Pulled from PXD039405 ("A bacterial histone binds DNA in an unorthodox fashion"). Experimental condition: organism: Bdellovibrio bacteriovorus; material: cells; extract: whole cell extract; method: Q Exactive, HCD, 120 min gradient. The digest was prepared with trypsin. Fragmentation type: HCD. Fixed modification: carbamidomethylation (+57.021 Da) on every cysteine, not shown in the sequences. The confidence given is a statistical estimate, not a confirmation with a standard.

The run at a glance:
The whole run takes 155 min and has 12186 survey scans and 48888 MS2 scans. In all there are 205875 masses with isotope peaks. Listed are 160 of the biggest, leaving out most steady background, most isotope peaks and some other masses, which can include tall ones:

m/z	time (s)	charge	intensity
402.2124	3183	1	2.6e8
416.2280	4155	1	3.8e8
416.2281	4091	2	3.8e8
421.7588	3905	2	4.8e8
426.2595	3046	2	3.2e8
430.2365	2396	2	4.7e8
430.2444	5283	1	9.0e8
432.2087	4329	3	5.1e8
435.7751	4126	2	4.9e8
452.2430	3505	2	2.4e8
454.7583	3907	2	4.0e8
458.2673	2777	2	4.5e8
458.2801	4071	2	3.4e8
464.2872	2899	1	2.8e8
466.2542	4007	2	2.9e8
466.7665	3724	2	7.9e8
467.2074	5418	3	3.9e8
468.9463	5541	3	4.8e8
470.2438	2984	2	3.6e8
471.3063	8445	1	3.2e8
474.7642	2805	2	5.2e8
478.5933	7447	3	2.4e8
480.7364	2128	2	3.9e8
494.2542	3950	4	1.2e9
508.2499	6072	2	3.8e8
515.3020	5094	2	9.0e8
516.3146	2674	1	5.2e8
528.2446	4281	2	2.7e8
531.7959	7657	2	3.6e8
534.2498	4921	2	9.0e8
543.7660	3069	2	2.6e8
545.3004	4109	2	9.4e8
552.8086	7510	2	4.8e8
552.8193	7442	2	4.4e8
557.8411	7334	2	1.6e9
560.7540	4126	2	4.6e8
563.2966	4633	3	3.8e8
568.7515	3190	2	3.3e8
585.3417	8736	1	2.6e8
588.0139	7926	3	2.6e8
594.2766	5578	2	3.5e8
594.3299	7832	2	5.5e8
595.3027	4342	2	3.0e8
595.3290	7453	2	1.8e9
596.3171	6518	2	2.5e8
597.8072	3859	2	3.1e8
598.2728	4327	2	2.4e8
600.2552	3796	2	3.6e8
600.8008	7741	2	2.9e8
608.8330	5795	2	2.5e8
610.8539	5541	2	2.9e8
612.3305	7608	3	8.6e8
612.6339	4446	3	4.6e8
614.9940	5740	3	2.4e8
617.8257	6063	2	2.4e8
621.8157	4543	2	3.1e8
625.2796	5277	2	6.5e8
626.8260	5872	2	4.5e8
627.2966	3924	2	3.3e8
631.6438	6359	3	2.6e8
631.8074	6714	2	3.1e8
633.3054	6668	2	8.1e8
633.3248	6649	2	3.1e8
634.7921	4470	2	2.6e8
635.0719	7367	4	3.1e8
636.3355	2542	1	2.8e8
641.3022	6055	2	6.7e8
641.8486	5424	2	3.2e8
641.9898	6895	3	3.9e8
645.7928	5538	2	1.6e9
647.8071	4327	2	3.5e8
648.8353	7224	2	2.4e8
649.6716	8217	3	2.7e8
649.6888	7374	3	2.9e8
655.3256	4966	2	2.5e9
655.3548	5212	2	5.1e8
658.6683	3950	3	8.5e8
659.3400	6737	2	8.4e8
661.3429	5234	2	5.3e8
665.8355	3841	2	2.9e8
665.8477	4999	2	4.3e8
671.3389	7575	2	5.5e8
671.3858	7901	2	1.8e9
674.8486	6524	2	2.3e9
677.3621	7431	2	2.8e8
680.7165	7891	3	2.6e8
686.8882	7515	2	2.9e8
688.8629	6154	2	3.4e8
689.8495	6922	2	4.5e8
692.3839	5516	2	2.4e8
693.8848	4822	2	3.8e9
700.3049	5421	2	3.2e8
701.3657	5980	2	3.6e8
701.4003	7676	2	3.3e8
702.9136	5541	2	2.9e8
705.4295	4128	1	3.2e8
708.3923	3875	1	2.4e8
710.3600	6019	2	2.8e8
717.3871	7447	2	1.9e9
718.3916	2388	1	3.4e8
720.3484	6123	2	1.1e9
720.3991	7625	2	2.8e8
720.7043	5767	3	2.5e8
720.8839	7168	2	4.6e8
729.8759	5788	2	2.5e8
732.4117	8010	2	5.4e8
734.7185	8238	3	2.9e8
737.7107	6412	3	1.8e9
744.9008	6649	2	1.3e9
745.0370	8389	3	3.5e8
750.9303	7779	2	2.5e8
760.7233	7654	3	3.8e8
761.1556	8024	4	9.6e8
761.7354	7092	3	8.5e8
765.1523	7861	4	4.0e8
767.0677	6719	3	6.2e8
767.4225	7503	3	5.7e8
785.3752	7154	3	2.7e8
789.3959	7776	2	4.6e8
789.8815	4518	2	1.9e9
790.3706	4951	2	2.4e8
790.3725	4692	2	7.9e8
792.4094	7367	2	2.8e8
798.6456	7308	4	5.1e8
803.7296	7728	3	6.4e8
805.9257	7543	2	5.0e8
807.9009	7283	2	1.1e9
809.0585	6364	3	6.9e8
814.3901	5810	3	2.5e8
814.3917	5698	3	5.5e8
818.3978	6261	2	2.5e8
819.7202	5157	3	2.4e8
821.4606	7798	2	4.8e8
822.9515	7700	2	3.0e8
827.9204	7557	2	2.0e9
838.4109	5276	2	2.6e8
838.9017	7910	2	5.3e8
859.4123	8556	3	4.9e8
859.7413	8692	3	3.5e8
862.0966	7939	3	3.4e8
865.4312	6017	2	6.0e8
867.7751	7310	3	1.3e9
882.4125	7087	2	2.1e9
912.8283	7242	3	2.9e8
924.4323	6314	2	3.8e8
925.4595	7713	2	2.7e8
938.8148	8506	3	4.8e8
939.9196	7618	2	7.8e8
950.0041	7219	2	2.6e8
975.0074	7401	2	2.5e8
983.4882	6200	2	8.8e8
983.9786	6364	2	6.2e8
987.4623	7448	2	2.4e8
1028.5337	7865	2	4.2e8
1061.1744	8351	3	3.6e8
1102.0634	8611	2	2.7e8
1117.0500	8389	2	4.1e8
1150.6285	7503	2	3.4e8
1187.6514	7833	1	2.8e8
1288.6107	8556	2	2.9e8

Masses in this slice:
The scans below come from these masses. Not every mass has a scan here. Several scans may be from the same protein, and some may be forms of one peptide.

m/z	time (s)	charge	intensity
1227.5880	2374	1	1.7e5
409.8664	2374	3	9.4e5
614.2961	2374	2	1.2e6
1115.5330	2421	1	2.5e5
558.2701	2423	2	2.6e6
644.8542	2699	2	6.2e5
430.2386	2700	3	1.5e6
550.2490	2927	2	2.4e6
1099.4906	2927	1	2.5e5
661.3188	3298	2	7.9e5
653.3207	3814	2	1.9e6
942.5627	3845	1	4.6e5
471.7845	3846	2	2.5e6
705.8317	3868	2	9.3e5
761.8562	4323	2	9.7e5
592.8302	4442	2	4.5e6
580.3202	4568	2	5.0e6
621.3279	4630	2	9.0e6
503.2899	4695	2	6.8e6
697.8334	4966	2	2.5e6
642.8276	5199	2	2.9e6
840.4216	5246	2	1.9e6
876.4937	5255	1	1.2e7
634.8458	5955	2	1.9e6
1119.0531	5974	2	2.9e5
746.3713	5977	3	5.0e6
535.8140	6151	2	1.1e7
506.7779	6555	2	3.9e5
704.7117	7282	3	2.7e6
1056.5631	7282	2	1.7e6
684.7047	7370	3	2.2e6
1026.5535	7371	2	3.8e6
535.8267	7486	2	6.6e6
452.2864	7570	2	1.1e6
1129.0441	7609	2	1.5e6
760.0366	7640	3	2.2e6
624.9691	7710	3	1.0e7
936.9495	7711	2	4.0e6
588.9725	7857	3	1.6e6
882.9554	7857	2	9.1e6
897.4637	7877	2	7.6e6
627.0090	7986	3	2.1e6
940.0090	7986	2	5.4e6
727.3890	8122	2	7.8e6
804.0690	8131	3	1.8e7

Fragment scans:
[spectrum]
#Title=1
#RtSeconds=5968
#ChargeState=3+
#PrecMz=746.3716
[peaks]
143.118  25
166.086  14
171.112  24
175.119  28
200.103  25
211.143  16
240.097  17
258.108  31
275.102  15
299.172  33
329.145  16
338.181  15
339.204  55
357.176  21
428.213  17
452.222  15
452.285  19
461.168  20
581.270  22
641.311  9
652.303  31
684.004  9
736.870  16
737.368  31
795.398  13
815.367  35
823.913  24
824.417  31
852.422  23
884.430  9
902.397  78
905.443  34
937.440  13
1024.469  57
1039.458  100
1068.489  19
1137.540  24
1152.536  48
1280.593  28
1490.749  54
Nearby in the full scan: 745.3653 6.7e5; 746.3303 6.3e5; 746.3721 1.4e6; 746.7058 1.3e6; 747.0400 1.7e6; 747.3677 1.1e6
Assignments:
m/z 143.118: a2
m/z 171.112: b2
m/z 175.119: y1
m/z 200.103: internal AQ
m/z 211.143: internal PL
m/z 240.097: internal QE-H2O
m/z 258.108: internal QE
m/z 299.172: b3
m/z 329.145: internal AQE
m/z 339.204: internal PLQ
m/z 428.213: b4
m/z 452.285: internal PLQL
m/z 736.870: y13-H2O²⁺
m/z 737.368: y13-NH3²⁺
m/z 795.398: y14²⁺
m/z 815.367: y7
m/z 823.913: y15²⁺
m/z 824.417: y15²⁺ 13C
m/z 902.397: y8
m/z 905.443: y16²⁺
m/z 1039.458: y9
m/z 1152.536: y10
m/z 1280.593: y11
m/z 1490.749: y13
Assignment: VAQEYGVPLQLHSGSGFYER
Probability correct: 99%
Protein: DNA 3'-5' helicase (Bd3139, Q6MIL6)
Probable co-eluting peptide: IDQLSQELDNYR, charge 2, m/z 747.37; its peaks: y2 338.181, b3 357.176, y3 452.222, y7 937.440, y8 1024.469

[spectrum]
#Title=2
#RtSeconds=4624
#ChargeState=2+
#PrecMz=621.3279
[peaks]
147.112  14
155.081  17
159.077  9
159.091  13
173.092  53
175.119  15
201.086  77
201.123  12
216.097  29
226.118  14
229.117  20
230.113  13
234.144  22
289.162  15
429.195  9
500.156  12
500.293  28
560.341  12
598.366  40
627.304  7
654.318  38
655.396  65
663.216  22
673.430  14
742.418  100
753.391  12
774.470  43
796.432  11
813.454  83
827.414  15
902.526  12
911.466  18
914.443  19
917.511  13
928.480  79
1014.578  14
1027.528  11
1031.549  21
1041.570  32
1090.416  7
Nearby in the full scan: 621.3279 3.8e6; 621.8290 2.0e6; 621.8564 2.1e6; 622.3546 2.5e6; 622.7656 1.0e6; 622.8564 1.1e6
Assignments:
m/z 155.081: internal GP
m/z 159.077: internal AS
m/z 173.092: a2
m/z 175.119: y1
m/z 201.086: b2
m/z 201.123: internal LD-CO
m/z 216.097: internal ASG
m/z 229.117: internal LD
m/z 289.162: y2
m/z 429.195: b4
m/z 598.366: y5
m/z 742.418: y7
m/z 796.432: y8-NH3
m/z 813.454: y8
m/z 911.466: y9-NH3
m/z 928.480: y9
m/z 1041.570: y10
Assignment: AELDASGPLVNR
Probability correct: 99%
Protein: Cytochrome c domain-containing protein (Bd1159, Q6MNS8)

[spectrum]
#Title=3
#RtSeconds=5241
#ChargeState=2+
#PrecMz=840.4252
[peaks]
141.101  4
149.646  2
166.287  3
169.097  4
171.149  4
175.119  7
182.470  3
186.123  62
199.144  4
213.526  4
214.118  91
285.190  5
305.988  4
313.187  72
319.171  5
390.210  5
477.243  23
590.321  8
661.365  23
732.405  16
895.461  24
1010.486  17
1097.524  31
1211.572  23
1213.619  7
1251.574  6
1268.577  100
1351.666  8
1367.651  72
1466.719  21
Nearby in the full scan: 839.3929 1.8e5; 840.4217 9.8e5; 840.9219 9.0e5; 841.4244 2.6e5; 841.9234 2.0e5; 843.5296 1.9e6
Assignments:
m/z 171.149: internal VV-CO
m/z 175.119: y1
m/z 186.123: a2
m/z 199.144: internal VV
m/z 214.118: b2
m/z 285.190: a3
m/z 313.187: b3
m/z 319.171: y3
m/z 390.210: y4
m/z 477.243: y5
m/z 590.321: y6
m/z 661.365: y7
m/z 732.405: y8
m/z 895.461: y9
m/z 1010.486: y10
m/z 1097.524: y11
m/z 1211.572: y12
m/z 1251.574: y13-NH3
m/z 1268.577: y13
m/z 1367.651: y14
m/z 1466.719: y15
Assignment: NVVVGNSDYAALSAGSR
Probability correct: 99%
Protein: Cytochrome c domain-containing protein (Bd1159, Q6MNS8)

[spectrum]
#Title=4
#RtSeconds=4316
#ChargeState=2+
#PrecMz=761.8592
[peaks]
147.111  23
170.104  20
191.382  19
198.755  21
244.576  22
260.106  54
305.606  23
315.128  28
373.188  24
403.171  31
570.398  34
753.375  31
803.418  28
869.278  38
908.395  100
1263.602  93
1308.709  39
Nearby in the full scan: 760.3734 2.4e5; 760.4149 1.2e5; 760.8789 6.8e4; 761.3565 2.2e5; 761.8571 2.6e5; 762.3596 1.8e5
Assignments:
m/z 147.111: y1
m/z 260.106: b2
m/z 373.188: b3
m/z 908.395: y8
m/z 1263.602: y11
Assignment: VCLEISQETSNDK
Probability correct: 70%
Protein: DNA 3'-5' helicase (Bd3139, Q6MIL6), if the peptide is right

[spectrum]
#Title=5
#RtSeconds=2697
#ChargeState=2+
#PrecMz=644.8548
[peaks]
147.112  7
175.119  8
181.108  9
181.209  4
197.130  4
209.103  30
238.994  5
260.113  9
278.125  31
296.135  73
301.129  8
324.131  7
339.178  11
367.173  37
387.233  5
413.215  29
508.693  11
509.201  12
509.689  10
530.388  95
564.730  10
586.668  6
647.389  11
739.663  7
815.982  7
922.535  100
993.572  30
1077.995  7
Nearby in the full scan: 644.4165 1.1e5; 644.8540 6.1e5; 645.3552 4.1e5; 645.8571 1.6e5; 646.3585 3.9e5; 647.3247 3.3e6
Assignments:
m/z 147.112: y1
m/z 181.108: internal HA-CO
m/z 197.130: internal PV
m/z 209.103: internal HA
m/z 278.125: b3-H2O
m/z 296.135: b3
m/z 339.178: a4
m/z 367.173: b4
m/z 413.215: y3
m/z 647.389: internal PVLSIH
m/z 922.535: y8
m/z 993.572: y9
Assignment: ASHAPVLSIHEK
Probability correct: 90%
Protein: DNA 3'-5' helicase (Bd3139, Q6MIL6)

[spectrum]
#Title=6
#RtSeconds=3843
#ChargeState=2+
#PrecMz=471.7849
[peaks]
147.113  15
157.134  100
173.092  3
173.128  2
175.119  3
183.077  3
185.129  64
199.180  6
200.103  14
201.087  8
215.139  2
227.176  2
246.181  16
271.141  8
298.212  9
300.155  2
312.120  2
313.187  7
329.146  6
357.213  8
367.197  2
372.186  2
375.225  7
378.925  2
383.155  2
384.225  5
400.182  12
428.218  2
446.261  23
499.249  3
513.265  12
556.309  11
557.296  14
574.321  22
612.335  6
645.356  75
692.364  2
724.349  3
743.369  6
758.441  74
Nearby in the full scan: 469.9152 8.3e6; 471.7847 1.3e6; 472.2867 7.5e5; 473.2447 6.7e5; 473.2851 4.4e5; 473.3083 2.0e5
Assignments:
m/z 147.113: y1
m/z 157.134: a2
m/z 173.092: internal AE-CO
m/z 183.077: internal AE-H2O
m/z 185.129: b2
m/z 199.180: internal LL-CO
m/z 200.103: internal AQ
m/z 201.087: internal AE
m/z 227.176: internal LL
m/z 246.181: y2
m/z 271.141: internal AQA
m/z 298.212: b3
m/z 300.155: internal AEV
m/z 313.187: internal LAQ
m/z 329.146: internal QAE
m/z 357.213: y3-H2O
m/z 375.225: y3
m/z 384.225: internal LAQA
m/z 400.182: internal AQAE
m/z 446.261: y4
m/z 556.309: y5-H2O
m/z 557.296: y5-NH3
m/z 574.321: y5
m/z 645.356: y6
m/z 758.441: y7
Assignment: ALLAQAEVK
Probability correct: 99%
Protein: DNA 3'-5' helicase (Bd3139, Q6MIL6)

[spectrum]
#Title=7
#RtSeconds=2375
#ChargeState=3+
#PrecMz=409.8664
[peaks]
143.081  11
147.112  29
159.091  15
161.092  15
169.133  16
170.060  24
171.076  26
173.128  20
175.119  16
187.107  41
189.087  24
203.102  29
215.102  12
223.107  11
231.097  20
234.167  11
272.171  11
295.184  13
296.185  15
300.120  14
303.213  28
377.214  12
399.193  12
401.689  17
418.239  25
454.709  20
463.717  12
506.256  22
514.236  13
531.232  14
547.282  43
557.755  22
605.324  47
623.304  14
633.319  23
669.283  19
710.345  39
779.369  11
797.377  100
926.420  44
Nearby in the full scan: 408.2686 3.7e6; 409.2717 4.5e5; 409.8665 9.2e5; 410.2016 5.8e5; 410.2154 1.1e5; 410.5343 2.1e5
Assignments:
m/z 147.112: y1
m/z 161.092: internal ST-CO
m/z 171.076: internal ST-H2O
m/z 173.128: a2
m/z 189.087: internal ST
m/z 203.102: internal TE-CO
m/z 231.097: internal TE
m/z 303.213: y2
m/z 399.193: y6²⁺
m/z 418.239: y3
m/z 454.709: y7-H2O²⁺
m/z 463.717: y7²⁺
m/z 514.236: y8²⁺
m/z 547.282: y4
m/z 557.755: y9²⁺
m/z 710.345: y5
m/z 779.369: y6-H2O
m/z 797.377: y6
m/z 926.420: y7
Assignment: LSTESYEDRK
Probability correct: 99%
Protein: Cytochrome c domain-containing protein (Bd1159, Q6MNS8)

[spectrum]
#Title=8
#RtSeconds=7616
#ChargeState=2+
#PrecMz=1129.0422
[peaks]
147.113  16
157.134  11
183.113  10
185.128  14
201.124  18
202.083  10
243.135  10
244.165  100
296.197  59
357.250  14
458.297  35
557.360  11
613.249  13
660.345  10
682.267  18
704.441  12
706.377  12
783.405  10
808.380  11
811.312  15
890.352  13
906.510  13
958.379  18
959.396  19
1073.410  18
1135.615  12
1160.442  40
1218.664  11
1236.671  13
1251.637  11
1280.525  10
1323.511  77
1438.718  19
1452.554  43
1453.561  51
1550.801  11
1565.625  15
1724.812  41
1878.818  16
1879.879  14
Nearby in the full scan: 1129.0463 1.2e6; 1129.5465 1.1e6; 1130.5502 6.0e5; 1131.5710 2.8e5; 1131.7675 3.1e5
Assignments:
m/z 147.113: y1
m/z 157.134: a2
m/z 185.128: b2
m/z 202.083: internal SGG
m/z 244.165: y2
m/z 357.250: y3
m/z 458.297: y4
m/z 557.360: y5
m/z 906.510: y8
m/z 1135.615: y10
m/z 1218.664: y11-H2O
m/z 1236.671: y11
m/z 1438.718: y13
m/z 1724.812: y16
Assignment: ALSGGFN[Deamidated]GNSDTTQAMFVTLPK
Probability correct: 80%
Alternative assignments: ALSGGFNGN[Deamidated]SDTTQAMFVTLPK (prob. 10%)
Protein: Cytochrome c domain-containing protein (Bd1159, Q6MNS8)

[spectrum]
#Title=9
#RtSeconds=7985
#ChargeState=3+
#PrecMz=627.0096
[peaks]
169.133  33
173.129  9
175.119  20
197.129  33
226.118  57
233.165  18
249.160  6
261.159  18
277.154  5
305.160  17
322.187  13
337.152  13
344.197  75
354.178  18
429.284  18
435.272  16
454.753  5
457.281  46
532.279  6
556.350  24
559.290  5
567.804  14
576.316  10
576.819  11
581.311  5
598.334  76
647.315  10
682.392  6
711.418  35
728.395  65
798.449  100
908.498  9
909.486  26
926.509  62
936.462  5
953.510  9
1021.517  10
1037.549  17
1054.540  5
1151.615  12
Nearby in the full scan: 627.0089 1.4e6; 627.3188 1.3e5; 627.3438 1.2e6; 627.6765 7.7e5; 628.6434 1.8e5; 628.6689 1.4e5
Assignments:
m/z 169.133: a2
m/z 175.119: y1
m/z 197.129: b2
m/z 226.118: internal PQ
m/z 233.165: internal FI-CO
m/z 249.160: internal IY-CO
m/z 261.159: internal FI
m/z 277.154: internal IY
m/z 305.160: y2-NH3
m/z 322.187: y2
m/z 344.197: b3
m/z 354.178: internal PQQ
m/z 429.284: a4
m/z 435.272: y3
m/z 454.753: y7-H2O²⁺
m/z 457.281: b4
m/z 556.350: b5
m/z 567.804: y9-NH3²⁺
m/z 576.316: y9²⁺
m/z 576.819: y9²⁺ 13C
m/z 581.311: y4-NH3
m/z 598.334: y4
m/z 711.418: y5
m/z 728.395: b7
m/z 798.449: y6
m/z 908.498: y7-H2O
m/z 909.486: y7-NH3
m/z 926.509: y7
m/z 953.510: b9
m/z 1037.549: y8-NH3
m/z 1151.615: y9
Assignment: PVFIVGDPQQSIYLFR
Probability correct: 98%
Protein: DNA 3'-5' helicase (Bd3139, Q6MIL6)

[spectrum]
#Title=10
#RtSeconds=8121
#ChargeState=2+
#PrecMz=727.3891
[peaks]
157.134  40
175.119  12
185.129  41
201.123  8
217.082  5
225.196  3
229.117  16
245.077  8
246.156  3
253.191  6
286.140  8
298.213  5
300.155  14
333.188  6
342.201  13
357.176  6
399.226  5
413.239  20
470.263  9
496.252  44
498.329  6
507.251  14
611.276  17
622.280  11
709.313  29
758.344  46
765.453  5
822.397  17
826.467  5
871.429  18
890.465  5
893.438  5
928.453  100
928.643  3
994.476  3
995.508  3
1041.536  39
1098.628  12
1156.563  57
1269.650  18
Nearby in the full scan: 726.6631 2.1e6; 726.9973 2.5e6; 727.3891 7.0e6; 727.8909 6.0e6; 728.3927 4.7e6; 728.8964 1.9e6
Assignments:
m/z 157.134: a2
m/z 175.119: y1
m/z 185.129: b2
m/z 201.123: internal ID-CO
m/z 229.117: internal ID
m/z 246.156: y2
m/z 286.140: internal DLG
m/z 298.213: b3
m/z 333.188: y3
m/z 342.201: internal LID
m/z 399.226: internal IDLG
m/z 413.239: b4
m/z 496.252: y4
m/z 611.276: y5
m/z 758.344: y6
m/z 871.429: y7
m/z 928.453: y8
m/z 1041.536: y9
m/z 1156.563: y10
m/z 1269.650: y11
Assignment: ALIDLGLFDYSAR
Probability correct: 99%
Protein: DNA 3'-5' helicase (Bd3139, Q6MIL6)

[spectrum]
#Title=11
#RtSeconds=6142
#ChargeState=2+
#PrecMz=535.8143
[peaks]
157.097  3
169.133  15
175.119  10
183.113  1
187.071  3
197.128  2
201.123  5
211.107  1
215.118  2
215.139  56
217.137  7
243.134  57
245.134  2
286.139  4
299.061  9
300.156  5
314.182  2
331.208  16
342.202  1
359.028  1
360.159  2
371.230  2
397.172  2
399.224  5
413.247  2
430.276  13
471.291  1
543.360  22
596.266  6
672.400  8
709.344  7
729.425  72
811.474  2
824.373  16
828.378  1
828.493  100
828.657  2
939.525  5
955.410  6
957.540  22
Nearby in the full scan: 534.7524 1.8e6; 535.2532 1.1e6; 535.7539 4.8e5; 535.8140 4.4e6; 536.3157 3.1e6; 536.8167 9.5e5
Assignments:
m/z 157.097: internal VG
m/z 175.119: y1
m/z 187.071: internal GE
m/z 215.139: a2
m/z 243.134: b2
m/z 286.139: internal EVG
m/z 300.156: internal GEL
m/z 314.182: y3-NH3
m/z 331.208: y3
m/z 342.202: b3
m/z 371.230: a4
m/z 399.224: b4
m/z 413.247: y4-NH3
m/z 430.276: y4
m/z 543.360: y5
m/z 672.400: y6
m/z 729.425: y7
m/z 811.474: y8-NH3
m/z 828.493: y8
m/z 939.525: y9-H2O
m/z 957.540: y9
Assignment: IEVGELVGVR
Probability correct: 99%
Protein: Cytochrome c domain-containing protein (Bd1159, Q6MNS8)
Probable co-eluting peptide: LMDLNCFR, charge 2, m/z 534.75; its peaks: b3 360.159, y5 709.344, y6 824.373, y7 955.410

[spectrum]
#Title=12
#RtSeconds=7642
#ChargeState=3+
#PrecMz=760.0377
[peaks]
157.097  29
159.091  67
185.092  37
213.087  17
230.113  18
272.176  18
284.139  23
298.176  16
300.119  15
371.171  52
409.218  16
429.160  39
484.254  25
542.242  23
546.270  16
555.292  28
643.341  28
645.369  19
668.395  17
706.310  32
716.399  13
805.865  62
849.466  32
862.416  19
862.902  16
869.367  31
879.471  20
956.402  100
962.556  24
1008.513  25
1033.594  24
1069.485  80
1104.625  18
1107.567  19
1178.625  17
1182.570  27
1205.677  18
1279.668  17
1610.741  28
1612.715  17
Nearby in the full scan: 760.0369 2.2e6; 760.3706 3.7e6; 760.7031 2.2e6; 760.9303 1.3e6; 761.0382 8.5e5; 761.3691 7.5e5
Assignments:
m/z 157.097: a2
m/z 159.091: imm. W
m/z 185.092: b2
m/z 213.087: internal PD
m/z 284.139: internal PW
m/z 300.119: internal PDS
m/z 371.171: b3
m/z 409.218: y3
m/z 429.160: internal PDSE
m/z 484.254: b4
m/z 542.242: internal PDSEI
m/z 546.270: y4
m/z 555.292: b5
m/z 706.310: y5
m/z 805.865: y13²⁺
m/z 862.416: y14²⁺
m/z 869.367: y6
m/z 956.402: y7
m/z 1069.485: y8
m/z 1182.570: y9
m/z 1610.741: y13
Assignment: SPWLALPDSEILSYCHSFR
Probability correct: 99%
Protein: DNA 3'-5' helicase (Bd3139, Q6MIL6)
Probable co-eluting peptide: SATQLVDSAQTAVEYAFLTHK, charge 3, m/z 760.72; its peaks: y5 645.369, y7 879.471, y8 1008.513, y10 1178.625, y11 1279.668

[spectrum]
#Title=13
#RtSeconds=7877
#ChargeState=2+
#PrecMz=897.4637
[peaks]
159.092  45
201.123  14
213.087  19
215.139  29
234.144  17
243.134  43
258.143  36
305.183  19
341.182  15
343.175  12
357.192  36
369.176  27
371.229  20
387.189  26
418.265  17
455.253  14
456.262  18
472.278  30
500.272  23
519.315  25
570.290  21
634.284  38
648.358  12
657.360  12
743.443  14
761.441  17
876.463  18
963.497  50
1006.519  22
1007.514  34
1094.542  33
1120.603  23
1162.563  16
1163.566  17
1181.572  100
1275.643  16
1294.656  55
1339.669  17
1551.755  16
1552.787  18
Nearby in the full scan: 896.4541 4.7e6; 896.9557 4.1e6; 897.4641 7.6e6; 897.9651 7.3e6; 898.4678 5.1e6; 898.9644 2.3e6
Assignments:
m/z 201.123: internal LS
m/z 215.139: a2
m/z 234.144: y2
m/z 243.134: b2
m/z 258.143: internal SGL
m/z 305.183: y3
m/z 369.176: b4-H2O
m/z 371.229: internal SGLL
m/z 387.189: b4
m/z 418.265: y4
m/z 472.278: a5
m/z 500.272: b5
m/z 519.315: y5
m/z 648.358: y6
m/z 761.441: y7
m/z 876.463: y8
m/z 963.497: y9
m/z 1094.542: y10
m/z 1163.566: y11-H2O
m/z 1181.572: y11
m/z 1294.656: y12
Assignment: LESGLLSMSDLETLASK
Probability correct: 99%
Protein: DNA 3'-5' helicase (Bd3139, Q6MIL6)

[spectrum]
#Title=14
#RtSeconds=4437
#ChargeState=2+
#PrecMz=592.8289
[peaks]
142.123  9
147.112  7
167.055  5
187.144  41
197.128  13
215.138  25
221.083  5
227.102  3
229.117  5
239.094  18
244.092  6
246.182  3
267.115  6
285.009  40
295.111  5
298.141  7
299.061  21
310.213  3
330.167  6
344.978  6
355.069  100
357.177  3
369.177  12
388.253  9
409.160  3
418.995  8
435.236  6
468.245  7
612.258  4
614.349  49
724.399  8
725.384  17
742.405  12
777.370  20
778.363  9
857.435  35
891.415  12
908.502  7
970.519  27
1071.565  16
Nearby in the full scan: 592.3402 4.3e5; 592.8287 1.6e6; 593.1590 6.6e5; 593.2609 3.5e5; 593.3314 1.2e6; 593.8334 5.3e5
Assignments:
m/z 147.112: y1
m/z 187.144: a2
m/z 197.128: b2-H2O
m/z 215.138: b2
m/z 227.102: internal PE
m/z 229.117: internal LD
m/z 244.092: internal DQ
m/z 246.182: y2
m/z 298.141: internal PEA
m/z 310.213: b3-H2O
m/z 330.167: internal TLD
m/z 357.177: internal LDQ
m/z 369.177: internal PEAA
m/z 388.253: y4
m/z 468.245: internal PEAAV
m/z 614.349: y6
m/z 724.399: y7-H2O
m/z 725.384: y7-NH3
m/z 742.405: y7
m/z 857.435: y8
m/z 970.519: y9
m/z 1071.565: y10
Assignment: ITLDQPEAAVK
Probability correct: 99%
Protein: DNA 3'-5' helicase (Bd3139, Q6MIL6)

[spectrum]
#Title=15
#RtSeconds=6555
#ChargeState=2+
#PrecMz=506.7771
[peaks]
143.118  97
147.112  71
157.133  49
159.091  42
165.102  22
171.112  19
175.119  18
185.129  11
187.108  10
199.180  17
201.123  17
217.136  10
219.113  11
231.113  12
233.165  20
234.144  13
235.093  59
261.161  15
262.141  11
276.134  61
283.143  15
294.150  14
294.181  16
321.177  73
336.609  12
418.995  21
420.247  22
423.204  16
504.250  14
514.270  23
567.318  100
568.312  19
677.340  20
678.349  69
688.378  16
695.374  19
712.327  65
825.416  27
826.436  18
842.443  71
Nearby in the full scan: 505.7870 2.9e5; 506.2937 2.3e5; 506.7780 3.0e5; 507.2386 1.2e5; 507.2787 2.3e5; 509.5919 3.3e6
Assignments:
m/z 143.118: a2
m/z 147.112: y1
m/z 171.112: b2
m/z 187.108: internal VS
m/z 233.165: internal LF-CO
m/z 234.144: y2
m/z 261.161: internal LF
m/z 276.134: internal FQ
m/z 321.177: y3
m/z 420.247: y4
m/z 423.204: internal FQF
m/z 567.318: y5
m/z 678.349: y6-NH3
m/z 695.374: y6
m/z 825.416: y7-NH3
m/z 842.443: y7
Assignment: GLFQFVSSK
Probability correct: 99%
Protein: DNA 3'-5' helicase (Bd3139, Q6MIL6)

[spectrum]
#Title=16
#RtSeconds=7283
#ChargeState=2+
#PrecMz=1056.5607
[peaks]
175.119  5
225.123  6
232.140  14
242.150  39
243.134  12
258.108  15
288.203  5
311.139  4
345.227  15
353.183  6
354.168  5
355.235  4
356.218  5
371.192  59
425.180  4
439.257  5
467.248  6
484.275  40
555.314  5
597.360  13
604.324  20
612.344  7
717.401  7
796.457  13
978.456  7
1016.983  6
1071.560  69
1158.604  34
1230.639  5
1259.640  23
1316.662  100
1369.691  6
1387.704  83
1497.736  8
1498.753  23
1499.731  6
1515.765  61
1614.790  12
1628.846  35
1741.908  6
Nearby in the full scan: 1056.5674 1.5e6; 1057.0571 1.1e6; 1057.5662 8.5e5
Assignments:
m/z 175.119: y1
m/z 225.123: b2-NH3
m/z 232.140: y2
m/z 242.150: b2
m/z 243.134: internal EL
m/z 258.108: internal QE
m/z 345.227: y3
m/z 353.183: b3-H2O
m/z 354.168: b3-NH3
m/z 355.235: internal LLQ
m/z 356.218: internal ELL
m/z 371.192: b3
m/z 467.248: b4-NH3
m/z 484.275: b4
m/z 597.360: b5
m/z 604.324: y5
m/z 717.401: y6
m/z 796.457: b7
m/z 1071.560: y9
m/z 1158.604: y10
m/z 1259.640: y11
m/z 1316.662: y12
m/z 1369.691: y13-H2O
m/z 1387.704: y13
m/z 1497.736: y14-H2O
m/z 1515.765: y14
m/z 1628.846: y15
Assignment: IQELLQAGTSPEQICVLGR
Probability correct: 99%
Protein: DNA 3'-5' helicase (Bd3139, Q6MIL6)

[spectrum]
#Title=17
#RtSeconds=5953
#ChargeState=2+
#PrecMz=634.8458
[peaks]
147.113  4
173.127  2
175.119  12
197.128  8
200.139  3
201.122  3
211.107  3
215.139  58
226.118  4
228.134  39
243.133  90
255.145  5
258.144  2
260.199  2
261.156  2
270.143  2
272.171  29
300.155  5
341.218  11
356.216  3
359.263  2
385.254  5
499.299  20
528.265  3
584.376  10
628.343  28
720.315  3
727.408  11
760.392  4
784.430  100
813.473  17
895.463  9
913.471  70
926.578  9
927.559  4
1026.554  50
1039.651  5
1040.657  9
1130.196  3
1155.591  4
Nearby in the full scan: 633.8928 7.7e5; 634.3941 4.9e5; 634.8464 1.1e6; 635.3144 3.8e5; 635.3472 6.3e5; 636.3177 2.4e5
Assignments:
m/z 175.119: y1
m/z 215.139: a2
m/z 243.133: b2
m/z 255.145: y2-NH3
m/z 272.171: y2
m/z 300.155: internal IEG
m/z 356.216: b3
m/z 385.254: y3
m/z 499.299: y4
m/z 628.343: y5
m/z 727.408: y6
m/z 784.430: y7
m/z 895.463: y8-H2O
m/z 913.471: y8
m/z 1026.554: y9
m/z 1155.591: y10
Assignment: LEIEGVENIPR
Probability correct: 99%
Protein: Phospholipid/glycerol acyltransferase domain-containing protein (Bd2719, Q6MJQ1)
Probable co-eluting peptide: VQLLGATPQVIK, charge 2, m/z 633.89; its peaks: y1 147.113, b2 228.134, y2 260.199, b3 341.218, y3 359.263, y5 584.376, y10 1039.651

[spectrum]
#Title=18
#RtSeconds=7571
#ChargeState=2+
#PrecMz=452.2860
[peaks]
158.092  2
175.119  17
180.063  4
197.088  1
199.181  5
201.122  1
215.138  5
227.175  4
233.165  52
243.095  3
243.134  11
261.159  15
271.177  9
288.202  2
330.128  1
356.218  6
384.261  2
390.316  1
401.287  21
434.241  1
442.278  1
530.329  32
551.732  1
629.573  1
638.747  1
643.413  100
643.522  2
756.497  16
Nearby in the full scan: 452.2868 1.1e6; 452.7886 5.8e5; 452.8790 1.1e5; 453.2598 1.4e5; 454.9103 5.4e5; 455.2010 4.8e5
Assignments:
m/z 158.092: y1-NH3
m/z 175.119: y1
m/z 199.181: internal LL-CO
m/z 215.138: internal LE-CO
m/z 227.175: internal LL
m/z 233.165: a2
m/z 243.134: internal LE
m/z 261.159: b2
m/z 271.177: y2-NH3
m/z 288.202: y2
m/z 356.218: internal LLE
m/z 384.261: y3-NH3
m/z 401.287: y3
m/z 530.329: y4
m/z 643.413: y5
m/z 756.497: y6
Assignment: FLLEILR
Probability correct: 95%
Protein: Phospholipid/glycerol acyltransferase domain-containing protein (Bd2719, Q6MJQ1)

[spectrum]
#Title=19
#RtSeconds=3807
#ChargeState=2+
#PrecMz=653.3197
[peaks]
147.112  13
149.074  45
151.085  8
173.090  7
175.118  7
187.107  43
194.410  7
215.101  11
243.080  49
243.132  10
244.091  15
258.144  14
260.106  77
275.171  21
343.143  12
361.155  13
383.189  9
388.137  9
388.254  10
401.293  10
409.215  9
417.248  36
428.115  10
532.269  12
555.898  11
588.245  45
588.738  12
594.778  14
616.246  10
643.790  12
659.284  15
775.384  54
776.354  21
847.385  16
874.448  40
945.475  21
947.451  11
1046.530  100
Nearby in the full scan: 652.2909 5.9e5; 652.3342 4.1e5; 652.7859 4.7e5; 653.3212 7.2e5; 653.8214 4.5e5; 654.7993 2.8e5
Assignments:
m/z 147.112: y1
m/z 173.090: internal TA
m/z 243.080: b2-NH3
m/z 243.132: internal EI
m/z 258.144: y2-NH3
m/z 260.106: b2
m/z 275.171: y2
m/z 343.143: b3-H2O
m/z 361.155: b3
m/z 388.137: internal EEE
m/z 388.254: y3
m/z 775.384: y6
m/z 874.448: y7
m/z 945.475: y8
m/z 1046.530: y9
Assignment: MQTAVEEEIQK
Probability correct: 99%
Protein: Phospholipid/glycerol acyltransferase domain-containing protein (Bd2719, Q6MJQ1)

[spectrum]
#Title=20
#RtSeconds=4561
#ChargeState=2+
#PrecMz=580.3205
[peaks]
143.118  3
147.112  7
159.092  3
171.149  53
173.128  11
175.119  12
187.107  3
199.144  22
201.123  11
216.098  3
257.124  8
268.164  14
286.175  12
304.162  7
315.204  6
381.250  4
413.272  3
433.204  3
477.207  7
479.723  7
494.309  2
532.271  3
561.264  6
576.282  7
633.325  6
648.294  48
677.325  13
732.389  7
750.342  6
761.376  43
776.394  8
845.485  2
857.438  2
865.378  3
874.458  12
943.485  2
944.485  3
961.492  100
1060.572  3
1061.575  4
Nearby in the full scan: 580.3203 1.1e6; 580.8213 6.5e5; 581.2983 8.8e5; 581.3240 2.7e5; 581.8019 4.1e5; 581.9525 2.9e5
Assignments:
m/z 171.149: a2
m/z 173.128: internal SL-CO
m/z 175.119: y1
m/z 187.107: internal VS
m/z 199.144: b2
m/z 201.123: internal SL
m/z 216.098: internal SQ
m/z 268.164: b3-H2O
m/z 286.175: b3
m/z 304.162: y2
m/z 381.250: b4-H2O
m/z 433.204: y3
m/z 561.264: y4
m/z 648.294: y5
m/z 761.376: y6
m/z 857.438: y7-NH3
m/z 874.458: y7
m/z 943.485: y8-H2O
m/z 961.492: y8
m/z 1060.572: y9
m/z 1061.575: y9 13C
Assignment: VVSLLSQEER
Probability correct: 99%
Protein: DNA 3'-5' helicase (Bd3139, Q6MIL6)

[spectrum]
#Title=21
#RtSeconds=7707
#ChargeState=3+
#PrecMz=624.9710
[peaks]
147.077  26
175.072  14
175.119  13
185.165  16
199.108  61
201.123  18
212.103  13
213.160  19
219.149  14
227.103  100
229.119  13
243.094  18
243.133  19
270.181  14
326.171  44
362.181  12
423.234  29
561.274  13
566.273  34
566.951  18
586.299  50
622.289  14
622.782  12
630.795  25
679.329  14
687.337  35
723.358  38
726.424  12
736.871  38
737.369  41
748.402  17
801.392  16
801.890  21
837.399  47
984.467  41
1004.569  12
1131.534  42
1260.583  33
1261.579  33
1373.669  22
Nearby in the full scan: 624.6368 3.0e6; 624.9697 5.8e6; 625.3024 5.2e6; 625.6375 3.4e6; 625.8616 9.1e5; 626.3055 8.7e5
Assignments:
m/z 147.077: a2
m/z 175.072: b2
m/z 175.119: y1
m/z 185.165: internal VL-CO
m/z 199.108: internal PE-CO
m/z 201.123: internal EV-CO
m/z 213.160: internal VL
m/z 227.103: internal PE
m/z 229.119: internal EV
m/z 243.133: internal LE
m/z 326.171: internal PEV
m/z 362.181: y5²⁺
m/z 423.234: y3
m/z 566.273: y8²⁺
m/z 566.951: y13³⁺
m/z 586.299: y4
m/z 630.795: y9²⁺
m/z 687.337: y10²⁺
m/z 723.358: y5
m/z 736.871: y11²⁺
m/z 737.369: y11²⁺ 13C
m/z 801.392: y12²⁺
m/z 801.890: y12²⁺ 13C
m/z 837.399: y6
m/z 984.467: y7
m/z 1131.534: y8
m/z 1260.583: y9
m/z 1261.579: y9 13C
m/z 1373.669: y10
Assignment: SSPEVLEFFNHYFTR
Probability correct: 99%
Protein: DNA 3'-5' helicase (Bd3139, Q6MIL6)

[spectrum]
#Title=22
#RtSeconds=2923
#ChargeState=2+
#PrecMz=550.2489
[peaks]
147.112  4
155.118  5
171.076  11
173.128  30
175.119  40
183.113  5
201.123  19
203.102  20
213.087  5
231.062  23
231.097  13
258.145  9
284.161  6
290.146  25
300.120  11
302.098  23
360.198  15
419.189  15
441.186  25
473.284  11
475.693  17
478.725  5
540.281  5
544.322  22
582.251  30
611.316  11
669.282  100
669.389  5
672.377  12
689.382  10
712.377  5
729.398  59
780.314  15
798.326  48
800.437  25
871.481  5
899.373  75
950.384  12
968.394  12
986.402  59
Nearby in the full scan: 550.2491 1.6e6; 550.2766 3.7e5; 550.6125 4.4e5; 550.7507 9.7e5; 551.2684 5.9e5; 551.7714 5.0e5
Against scan 7, this peptide measures about 128.09 Da lighter. Shifted by that mass: scan 7's y2 to 175.119 (y1 here), y3 to 290.146 (y2 here), y4 to 419.189 (y3 here), y5 to 582.251 (y4 here), y6 to 669.282 (y5 here).
Assignments:
m/z 173.128: a2
m/z 175.119: y1
m/z 183.113: b2-H2O
m/z 201.123: b2
m/z 203.102: internal TE-CO
m/z 213.087: internal TE-H2O
m/z 231.097: internal TE
m/z 284.161: b3-H2O
m/z 290.146: y2
m/z 419.189: y3
m/z 441.186: y7-H2O²⁺
m/z 582.251: y4
m/z 669.282: y5
m/z 780.314: y6-H2O
m/z 798.326: y6
m/z 899.373: y7
m/z 968.394: y8-H2O
m/z 986.402: y8
Assignment: LSTESYEDR
Probability correct: 99%
Protein: Cytochrome c domain-containing protein (Bd1159, Q6MNS8)

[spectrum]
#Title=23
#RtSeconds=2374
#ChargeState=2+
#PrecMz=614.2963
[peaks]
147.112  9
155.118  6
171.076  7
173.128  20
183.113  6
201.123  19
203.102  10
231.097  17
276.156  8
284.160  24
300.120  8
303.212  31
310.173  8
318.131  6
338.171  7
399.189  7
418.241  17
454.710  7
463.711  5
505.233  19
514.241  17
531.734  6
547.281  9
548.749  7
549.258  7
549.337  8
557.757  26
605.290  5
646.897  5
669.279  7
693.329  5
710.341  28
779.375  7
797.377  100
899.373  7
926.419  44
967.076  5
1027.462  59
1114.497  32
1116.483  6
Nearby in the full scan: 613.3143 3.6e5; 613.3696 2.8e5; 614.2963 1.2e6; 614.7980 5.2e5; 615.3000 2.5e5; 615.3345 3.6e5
The same neutral mass as scan 7, at another charge and at about the same time. Recurring here: scan 7's y4, y5, y6, y6²⁺, y7, y7²⁺, y8²⁺ and y9²⁺.
Assignments:
m/z 147.112: y1
m/z 173.128: a2
m/z 183.113: b2-H2O
m/z 201.123: b2
m/z 203.102: internal TE-CO
m/z 231.097: internal TE
m/z 284.160: b3-H2O
m/z 300.120: internal STE-H2O
m/z 303.212: y2
m/z 318.131: internal STE
m/z 399.189: y6²⁺
m/z 418.241: y3
m/z 454.710: y7-H2O²⁺
m/z 463.711: y7²⁺
m/z 505.233: y8-H2O²⁺
m/z 514.241: y8²⁺
m/z 547.281: y4
m/z 548.749: y9-H2O²⁺
m/z 557.757: y9²⁺
m/z 605.290: parent-H2O²⁺
m/z 710.341: y5
m/z 779.375: y6-H2O
m/z 797.377: y6
m/z 926.419: y7
m/z 1027.462: y8
m/z 1114.497: y9
Assignment: LSTESYEDRK
Probability correct: 99%
Protein: Cytochrome c domain-containing protein (Bd1159, Q6MNS8)

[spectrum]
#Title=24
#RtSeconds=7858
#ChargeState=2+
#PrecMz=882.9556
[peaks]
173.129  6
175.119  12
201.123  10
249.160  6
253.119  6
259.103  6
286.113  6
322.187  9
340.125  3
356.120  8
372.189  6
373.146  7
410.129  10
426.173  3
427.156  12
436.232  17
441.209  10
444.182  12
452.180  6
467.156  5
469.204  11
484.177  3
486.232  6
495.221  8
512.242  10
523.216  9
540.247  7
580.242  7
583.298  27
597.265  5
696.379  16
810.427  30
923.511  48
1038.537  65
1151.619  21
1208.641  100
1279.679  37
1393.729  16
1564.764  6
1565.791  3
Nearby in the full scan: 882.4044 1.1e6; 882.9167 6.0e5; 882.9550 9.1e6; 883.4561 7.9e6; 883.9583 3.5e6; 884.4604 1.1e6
Assignments:
m/z 173.129: a2
m/z 175.119: y1
m/z 201.123: b2
m/z 259.103: internal SGN
m/z 286.113: internal GNN
m/z 322.187: y2
m/z 372.189: b4
m/z 373.146: internal SGNN
m/z 436.232: y3
m/z 469.204: b5-NH3
m/z 486.232: b5
m/z 540.247: b6-NH3
m/z 583.298: y4
m/z 597.265: b7-NH3
m/z 696.379: y5
m/z 810.427: y6
m/z 923.511: y7
m/z 1038.537: y8
m/z 1151.619: y9
m/z 1208.641: y10
m/z 1279.679: y11
m/z 1393.729: y12
Assignment: ISGNNAGLDLNLFNFR
Probability correct: 99%
Protein: Cytochrome c domain-containing protein (Bd1159, Q6MNS8)

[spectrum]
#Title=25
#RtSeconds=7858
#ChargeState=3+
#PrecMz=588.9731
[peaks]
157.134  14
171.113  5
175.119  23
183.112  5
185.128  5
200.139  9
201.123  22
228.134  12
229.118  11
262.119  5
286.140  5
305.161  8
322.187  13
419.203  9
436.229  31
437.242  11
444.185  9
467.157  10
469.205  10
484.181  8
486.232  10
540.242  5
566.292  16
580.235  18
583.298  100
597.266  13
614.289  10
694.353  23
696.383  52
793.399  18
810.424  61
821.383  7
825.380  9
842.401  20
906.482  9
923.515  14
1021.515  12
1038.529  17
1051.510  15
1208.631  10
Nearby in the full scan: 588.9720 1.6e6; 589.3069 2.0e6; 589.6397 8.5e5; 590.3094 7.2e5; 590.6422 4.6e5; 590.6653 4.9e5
Same neutral mass as scan 24, at another charge and at about the same time. The peaks in common include scan 24's y2, y3, y4, y5, y6, y7, y8 and y10.
Assignments:
m/z 171.113: internal GL
m/z 175.119: y1
m/z 183.112: b2-H2O
m/z 200.139: internal LN-CO
m/z 201.123: b2
m/z 228.134: internal LN
m/z 229.118: internal LD
m/z 262.119: internal FN
m/z 286.140: internal GLD
m/z 305.161: y2-NH3
m/z 322.187: y2
m/z 419.203: y3-NH3
m/z 436.229: y3
m/z 469.205: b5-NH3
m/z 486.232: b5
m/z 540.242: b6-NH3
m/z 583.298: y4
m/z 597.266: b7-NH3
m/z 614.289: b7
m/z 696.383: y5
m/z 793.399: y6-NH3
m/z 810.424: y6
m/z 825.380: b9-NH3
m/z 842.401: b9
m/z 906.482: y7-NH3
m/z 923.515: y7
m/z 1021.515: y8-NH3
m/z 1038.529: y8
m/z 1051.510: b11-H2O
m/z 1208.631: y10
Assignment: ISGNNAGLDLNLFNFR
Probability correct: 99%
Protein: Cytochrome c domain-containing protein (Bd1159, Q6MNS8)

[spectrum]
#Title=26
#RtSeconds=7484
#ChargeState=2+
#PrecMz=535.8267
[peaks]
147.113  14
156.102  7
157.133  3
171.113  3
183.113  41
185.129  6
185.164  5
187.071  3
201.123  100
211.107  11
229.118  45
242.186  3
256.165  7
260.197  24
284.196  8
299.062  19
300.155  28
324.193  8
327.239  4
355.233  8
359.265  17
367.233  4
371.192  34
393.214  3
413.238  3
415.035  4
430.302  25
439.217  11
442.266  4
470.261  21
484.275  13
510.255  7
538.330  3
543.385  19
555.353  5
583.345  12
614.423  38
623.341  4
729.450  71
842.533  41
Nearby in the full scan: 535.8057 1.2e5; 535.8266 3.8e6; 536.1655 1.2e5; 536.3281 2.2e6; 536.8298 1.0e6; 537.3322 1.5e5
Assignments:
m/z 147.113: y1
m/z 157.133: internal AL-CO
m/z 171.113: internal AV
m/z 185.129: internal AL
m/z 187.071: internal DA
m/z 201.123: a2
m/z 211.107: b2-H2O
m/z 229.118: b2
m/z 242.186: y2-H2O
m/z 256.165: internal ALA
m/z 260.197: y2
m/z 284.196: internal LAV
m/z 300.155: internal LDA
m/z 324.193: b3-H2O
m/z 355.233: internal ALAV
m/z 359.265: y3
m/z 371.192: internal DALA
m/z 413.238: internal LDAL
m/z 430.302: y4
m/z 439.217: b4-H2O
m/z 510.255: b5-H2O
m/z 543.385: y5
m/z 614.423: y6
m/z 623.341: b6-H2O
m/z 729.450: y7
m/z 842.533: y8
Assignment: EVLDALAVLK
Probability correct: 99%
Protein: DNA 3'-5' helicase (Bd3139, Q6MIL6)

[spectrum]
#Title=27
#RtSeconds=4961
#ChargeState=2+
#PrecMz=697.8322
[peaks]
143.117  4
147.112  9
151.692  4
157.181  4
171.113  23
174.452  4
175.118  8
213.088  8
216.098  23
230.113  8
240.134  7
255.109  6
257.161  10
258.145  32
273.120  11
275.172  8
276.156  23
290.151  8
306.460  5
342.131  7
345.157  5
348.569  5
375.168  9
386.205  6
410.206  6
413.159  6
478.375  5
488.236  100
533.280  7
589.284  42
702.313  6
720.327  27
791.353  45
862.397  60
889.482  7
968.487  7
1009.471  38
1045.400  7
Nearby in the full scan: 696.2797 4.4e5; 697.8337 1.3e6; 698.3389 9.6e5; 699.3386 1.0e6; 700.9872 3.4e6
Assignments:
m/z 143.117: a2
m/z 147.112: y1
m/z 171.113: b2
m/z 213.088: internal PD
m/z 216.098: internal SQ
m/z 240.134: b3-H2O
m/z 255.109: internal GSQ-H2O
m/z 258.145: b3
m/z 273.120: internal GSQ
m/z 276.156: y2
m/z 290.151: internal FAA
m/z 342.131: internal PDE
m/z 375.168: internal AAMT
m/z 386.205: b4
m/z 488.236: y4
m/z 533.280: b5
m/z 589.284: y5
m/z 702.313: y6-H2O
m/z 720.327: y6
m/z 791.353: y7
m/z 862.397: y8
m/z 1009.471: y9
Assignment: LGSQFAAMTPDEK
Probability correct: 99%
Protein: DNA 3'-5' helicase (Bd3139, Q6MIL6)

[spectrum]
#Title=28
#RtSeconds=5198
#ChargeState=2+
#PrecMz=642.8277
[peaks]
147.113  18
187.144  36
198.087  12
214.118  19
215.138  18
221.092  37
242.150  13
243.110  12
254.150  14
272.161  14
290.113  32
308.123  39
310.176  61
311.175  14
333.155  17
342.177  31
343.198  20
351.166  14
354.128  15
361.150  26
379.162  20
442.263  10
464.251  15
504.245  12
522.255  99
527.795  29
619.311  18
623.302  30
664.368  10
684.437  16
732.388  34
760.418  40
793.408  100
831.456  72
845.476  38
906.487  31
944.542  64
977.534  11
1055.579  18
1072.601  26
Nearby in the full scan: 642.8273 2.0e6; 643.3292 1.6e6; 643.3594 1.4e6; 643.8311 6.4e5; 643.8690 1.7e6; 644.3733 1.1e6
Assignments:
m/z 147.113: y1
m/z 187.144: internal LT-CO
m/z 215.138: internal LT
m/z 221.092: b2
m/z 242.150: internal AIG
m/z 254.150: internal SAI-H2O
m/z 272.161: internal SAI
m/z 290.113: b3-H2O
m/z 308.123: b3
m/z 310.176: y2
m/z 351.166: a4
m/z 361.150: b4-H2O
m/z 379.162: b4
m/z 504.245: y4-H2O
m/z 522.255: y4
m/z 623.302: y5
m/z 793.408: y7
m/z 906.487: y8
m/z 977.534: y9
Assignment: YGSAIGLTPDYK
Probability correct: 99%
Protein: DNA 3'-5' helicase (Bd3139, Q6MIL6)

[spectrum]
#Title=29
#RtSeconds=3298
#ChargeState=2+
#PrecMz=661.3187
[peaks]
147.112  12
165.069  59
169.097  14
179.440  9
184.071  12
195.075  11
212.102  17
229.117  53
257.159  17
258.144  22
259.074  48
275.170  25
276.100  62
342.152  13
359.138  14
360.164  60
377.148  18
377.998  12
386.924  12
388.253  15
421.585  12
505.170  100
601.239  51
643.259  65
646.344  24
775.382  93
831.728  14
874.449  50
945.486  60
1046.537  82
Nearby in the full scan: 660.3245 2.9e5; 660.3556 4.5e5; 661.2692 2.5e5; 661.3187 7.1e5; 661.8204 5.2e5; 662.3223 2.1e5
Relative to scan 19, this peptide measures about 16.00 Da heavier. Shared peaks include that scan's y1, y2, y3, y6, y7, y8 and y9. Moved by the same mass: scan 19's b2 to 276.100, b3 to 377.148.
Assignments:
m/z 147.112: y1
m/z 212.102: b2-CH4SO
m/z 229.117: internal VE
m/z 257.159: y2-H2O
m/z 258.144: y2-NH3
m/z 259.074: b2-NH3
m/z 275.170: y2
m/z 276.100: b2
m/z 359.138: b3-H2O
m/z 377.148: b3
m/z 388.253: y3
m/z 646.344: y5
m/z 775.382: y6
m/z 874.449: y7
m/z 945.486: y8
m/z 1046.537: y9
Assignment: M[Oxidation]QTAVEEEIQK
Probability correct: 99%
Protein: Phospholipid/glycerol acyltransferase domain-containing protein (Bd2719, Q6MJQ1)

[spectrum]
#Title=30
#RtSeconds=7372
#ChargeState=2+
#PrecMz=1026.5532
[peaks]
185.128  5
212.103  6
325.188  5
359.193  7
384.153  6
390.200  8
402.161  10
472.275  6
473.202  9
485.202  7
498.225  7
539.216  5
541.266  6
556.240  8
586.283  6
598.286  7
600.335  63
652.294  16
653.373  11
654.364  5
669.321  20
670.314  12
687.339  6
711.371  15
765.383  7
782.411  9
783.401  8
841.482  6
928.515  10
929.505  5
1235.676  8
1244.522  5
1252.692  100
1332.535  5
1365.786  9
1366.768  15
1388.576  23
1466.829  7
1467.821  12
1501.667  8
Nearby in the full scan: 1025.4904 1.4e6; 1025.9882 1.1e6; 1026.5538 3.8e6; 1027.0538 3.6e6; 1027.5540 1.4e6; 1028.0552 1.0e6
Assignments:
m/z 185.128: b2
m/z 212.103: internal PN
m/z 325.188: internal IPN
m/z 390.200: y4
m/z 402.161: internal ATDN
m/z 498.225: b5-NH3
m/z 586.283: b6
m/z 600.335: y6
m/z 669.321: b7-H2O
m/z 670.314: b7-NH3
m/z 687.339: b7
m/z 711.371: y7-NH3
m/z 782.411: b8-H2O
m/z 783.401: b8-NH3
m/z 841.482: y8
m/z 928.515: y9
m/z 1235.676: y12-NH3
m/z 1252.692: y12
m/z 1365.786: y13
m/z 1466.829: y14
m/z 1467.821: y14 13C
Assignment: IATDNATIPNLSLQPLGADK
Probability correct: 90%
Protein: Cytochrome c domain-containing protein (Bd1159, Q6MNS8)

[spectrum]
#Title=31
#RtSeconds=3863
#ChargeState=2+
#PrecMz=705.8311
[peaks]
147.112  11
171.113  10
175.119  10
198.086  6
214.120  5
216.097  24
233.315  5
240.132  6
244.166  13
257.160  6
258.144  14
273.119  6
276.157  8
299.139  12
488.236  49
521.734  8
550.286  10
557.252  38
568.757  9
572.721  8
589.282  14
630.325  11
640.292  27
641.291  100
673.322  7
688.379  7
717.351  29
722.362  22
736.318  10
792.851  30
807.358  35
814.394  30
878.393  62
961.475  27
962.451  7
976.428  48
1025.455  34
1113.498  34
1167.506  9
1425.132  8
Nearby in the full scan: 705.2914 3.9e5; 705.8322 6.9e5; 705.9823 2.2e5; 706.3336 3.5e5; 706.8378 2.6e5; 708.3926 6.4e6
Compared with scan 27, this peptide measures about 16.00 Da heavier. Shared peaks include that scan's b2, b3, y1, y2, y4 and y5. Shifted by that mass: scan 27's y6 to 736.318, y7 to 807.358, y8 to 878.393, y9 to 1025.455.
Assignments:
m/z 147.112: y1
m/z 171.113: b2
m/z 240.132: b3-H2O
m/z 258.144: b3
m/z 273.119: internal GSQ
m/z 276.157: y2
m/z 488.236: y4
m/z 568.757: y10-NH3²⁺
m/z 589.282: y5
m/z 640.292: y12-H2O²⁺
m/z 736.318: y6
m/z 807.358: y7
m/z 814.394: y8-CH4SO
m/z 878.393: y8
m/z 1025.455: y9
Assignment: LGSQFAAM[Oxidation]TPDEK
Probability correct: 99%
Protein: DNA 3'-5' helicase (Bd3139, Q6MIL6)

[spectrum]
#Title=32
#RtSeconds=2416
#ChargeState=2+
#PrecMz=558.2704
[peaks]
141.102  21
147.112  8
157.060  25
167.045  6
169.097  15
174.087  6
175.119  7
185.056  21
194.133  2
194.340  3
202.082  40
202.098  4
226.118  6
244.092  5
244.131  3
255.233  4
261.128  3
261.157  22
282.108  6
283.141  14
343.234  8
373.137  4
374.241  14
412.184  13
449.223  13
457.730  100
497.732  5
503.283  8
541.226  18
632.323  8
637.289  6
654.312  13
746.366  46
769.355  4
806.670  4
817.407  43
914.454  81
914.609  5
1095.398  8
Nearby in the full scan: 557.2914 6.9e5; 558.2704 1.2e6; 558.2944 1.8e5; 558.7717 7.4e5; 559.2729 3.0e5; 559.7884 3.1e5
Assignments:
m/z 141.102: internal PA-CO
m/z 147.112: y1
m/z 169.097: internal PA
m/z 174.087: a2
m/z 185.056: b2-NH3
m/z 202.082: b2
m/z 244.092: internal NE
m/z 244.131: y2-NH3
m/z 261.157: y2
m/z 282.108: b3-NH3
m/z 283.141: internal NPA
m/z 373.137: internal NEE
m/z 374.241: y3
m/z 412.184: internal PANE
m/z 449.223: y8-NH3²⁺
m/z 457.730: y8²⁺
m/z 503.283: y4
m/z 541.226: internal PANEE
m/z 632.323: y5
m/z 654.312: internal PANEEL
m/z 746.366: y6
m/z 817.407: y7
m/z 914.454: y8
Assignment: SNPANEELNK
Probability correct: 99%
Protein: Cytochrome c domain-containing protein (Bd1159, Q6MNS8)

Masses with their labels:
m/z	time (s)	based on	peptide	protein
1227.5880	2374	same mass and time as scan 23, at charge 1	LSTESYEDRK	Cytochrome c domain-containing protein (Q6MNS8)
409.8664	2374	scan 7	LSTESYEDRK	Cytochrome c domain-containing protein (Q6MNS8)
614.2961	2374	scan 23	LSTESYEDRK	Cytochrome c domain-containing protein (Q6MNS8)
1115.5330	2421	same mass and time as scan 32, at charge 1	SNPANEELNK	Cytochrome c domain-containing protein (Q6MNS8)
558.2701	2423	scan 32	SNPANEELNK	Cytochrome c domain-containing protein (Q6MNS8)
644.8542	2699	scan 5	ASHAPVLSIHEK	DNA 3'-5' helicase (Q6MIL6)
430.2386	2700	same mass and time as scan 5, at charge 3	ASHAPVLSIHEK	DNA 3'-5' helicase (Q6MIL6)
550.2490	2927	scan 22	LSTESYEDR	Cytochrome c domain-containing protein (Q6MNS8)
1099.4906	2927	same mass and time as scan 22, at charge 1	LSTESYEDR	Cytochrome c domain-containing protein (Q6MNS8)
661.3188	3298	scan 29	M[Oxidation]QTAVEEEIQK	Phospholipid/glycerol acyltransferase domain-containing protein (Q6MJQ1)
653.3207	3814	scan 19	MQTAVEEEIQK	Phospholipid/glycerol acyltransferase domain-containing protein (Q6MJQ1)
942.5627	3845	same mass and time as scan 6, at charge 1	ALLAQAEVK	DNA 3'-5' helicase (Q6MIL6)
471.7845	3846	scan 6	ALLAQAEVK	DNA 3'-5' helicase (Q6MIL6)
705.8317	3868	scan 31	LGSQFAAM[Oxidation]TPDEK	DNA 3'-5' helicase (Q6MIL6)
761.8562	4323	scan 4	VCLEISQETSNDK (uncertain)	DNA 3'-5' helicase (Q6MIL6), if the peptide is right
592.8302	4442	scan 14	ITLDQPEAAVK	DNA 3'-5' helicase (Q6MIL6)
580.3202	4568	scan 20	VVSLLSQEER	DNA 3'-5' helicase (Q6MIL6)
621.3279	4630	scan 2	AELDASGPLVNR	Cytochrome c domain-containing protein (Q6MNS8)
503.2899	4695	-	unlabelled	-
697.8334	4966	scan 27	LGSQFAAMTPDEK	DNA 3'-5' helicase (Q6MIL6)
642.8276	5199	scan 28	YGSAIGLTPDYK	DNA 3'-5' helicase (Q6MIL6)
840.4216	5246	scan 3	NVVVGNSDYAALSAGSR	Cytochrome c domain-containing protein (Q6MNS8)
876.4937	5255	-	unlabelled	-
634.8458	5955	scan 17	LEIEGVENIPR	Phospholipid/glycerol acyltransferase domain-containing protein (Q6MJQ1)
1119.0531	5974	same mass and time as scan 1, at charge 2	VAQEYGVPLQLHSGSGFYER	DNA 3'-5' helicase (Q6MIL6)
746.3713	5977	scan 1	VAQEYGVPLQLHSGSGFYER	DNA 3'-5' helicase (Q6MIL6)
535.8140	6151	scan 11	IEVGELVGVR	Cytochrome c domain-containing protein (Q6MNS8)
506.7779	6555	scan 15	GLFQFVSSK	DNA 3'-5' helicase (Q6MIL6)
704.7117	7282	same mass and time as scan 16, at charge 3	IQELLQAGTSPEQICVLGR	DNA 3'-5' helicase (Q6MIL6)
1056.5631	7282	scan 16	IQELLQAGTSPEQICVLGR	DNA 3'-5' helicase (Q6MIL6)
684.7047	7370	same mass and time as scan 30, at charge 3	IATDNATIPNLSLQPLGADK	Cytochrome c domain-containing protein (Q6MNS8)
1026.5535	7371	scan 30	IATDNATIPNLSLQPLGADK	Cytochrome c domain-containing protein (Q6MNS8)
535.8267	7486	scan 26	EVLDALAVLK	DNA 3'-5' helicase (Q6MIL6)
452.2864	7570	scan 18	FLLEILR	Phospholipid/glycerol acyltransferase domain-containing protein (Q6MJQ1)
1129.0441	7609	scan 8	ALSGGFN[Deamidated]GNSDTTQAMFVTLPK (uncertain)	Cytochrome c domain-containing protein (Q6MNS8)
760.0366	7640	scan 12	SPWLALPDSEILSYCHSFR	DNA 3'-5' helicase (Q6MIL6)
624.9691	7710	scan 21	SSPEVLEFFNHYFTR	DNA 3'-5' helicase (Q6MIL6)
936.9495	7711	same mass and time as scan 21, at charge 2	SSPEVLEFFNHYFTR	DNA 3'-5' helicase (Q6MIL6)
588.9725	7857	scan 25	ISGNNAGLDLNLFNFR	Cytochrome c domain-containing protein (Q6MNS8)
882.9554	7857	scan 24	ISGNNAGLDLNLFNFR	Cytochrome c domain-containing protein (Q6MNS8)
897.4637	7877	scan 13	LESGLLSMSDLETLASK	DNA 3'-5' helicase (Q6MIL6)
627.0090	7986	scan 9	PVFIVGDPQQSIYLFR	DNA 3'-5' helicase (Q6MIL6)
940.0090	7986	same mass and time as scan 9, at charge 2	PVFIVGDPQQSIYLFR	DNA 3'-5' helicase (Q6MIL6)
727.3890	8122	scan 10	ALIDLGLFDYSAR	DNA 3'-5' helicase (Q6MIL6)
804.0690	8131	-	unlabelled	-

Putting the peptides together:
- Scans 1, 5, 6, 9, 10, 12, 13, 14, 15, 16, 20, 21, 26, 27, 28 and 31: 15 peptides of DNA 3'-5' helicase (Bd3139, Q6MIL6). These scans cover residues 55-63, 82-93, 286-313, 345-360, 390-417, 452-470, 481-500, 502-511, 528-546, 571-579, 588-600, 614-623 and 687-698 of its 1007 residues. Scan 4 may belong here too.
- Scans 2, 3, 7, 8, 11, 22, 23, 24, 25, 30 and 32: 9 peptides of Cytochrome c domain-containing protein (Bd1159, Q6MNS8). These scans cover residues 69-80, 178-245, 351-367, 459-468 and 470-479 of its 515 residues.
- Scans 17, 18, 19 and 29: 3 peptides of Phospholipid/glycerol acyltransferase domain-containing protein (Bd2719, Q6MJQ1). These scans cover residues 31-37, 42-52 and 240-250 of its 256 residues.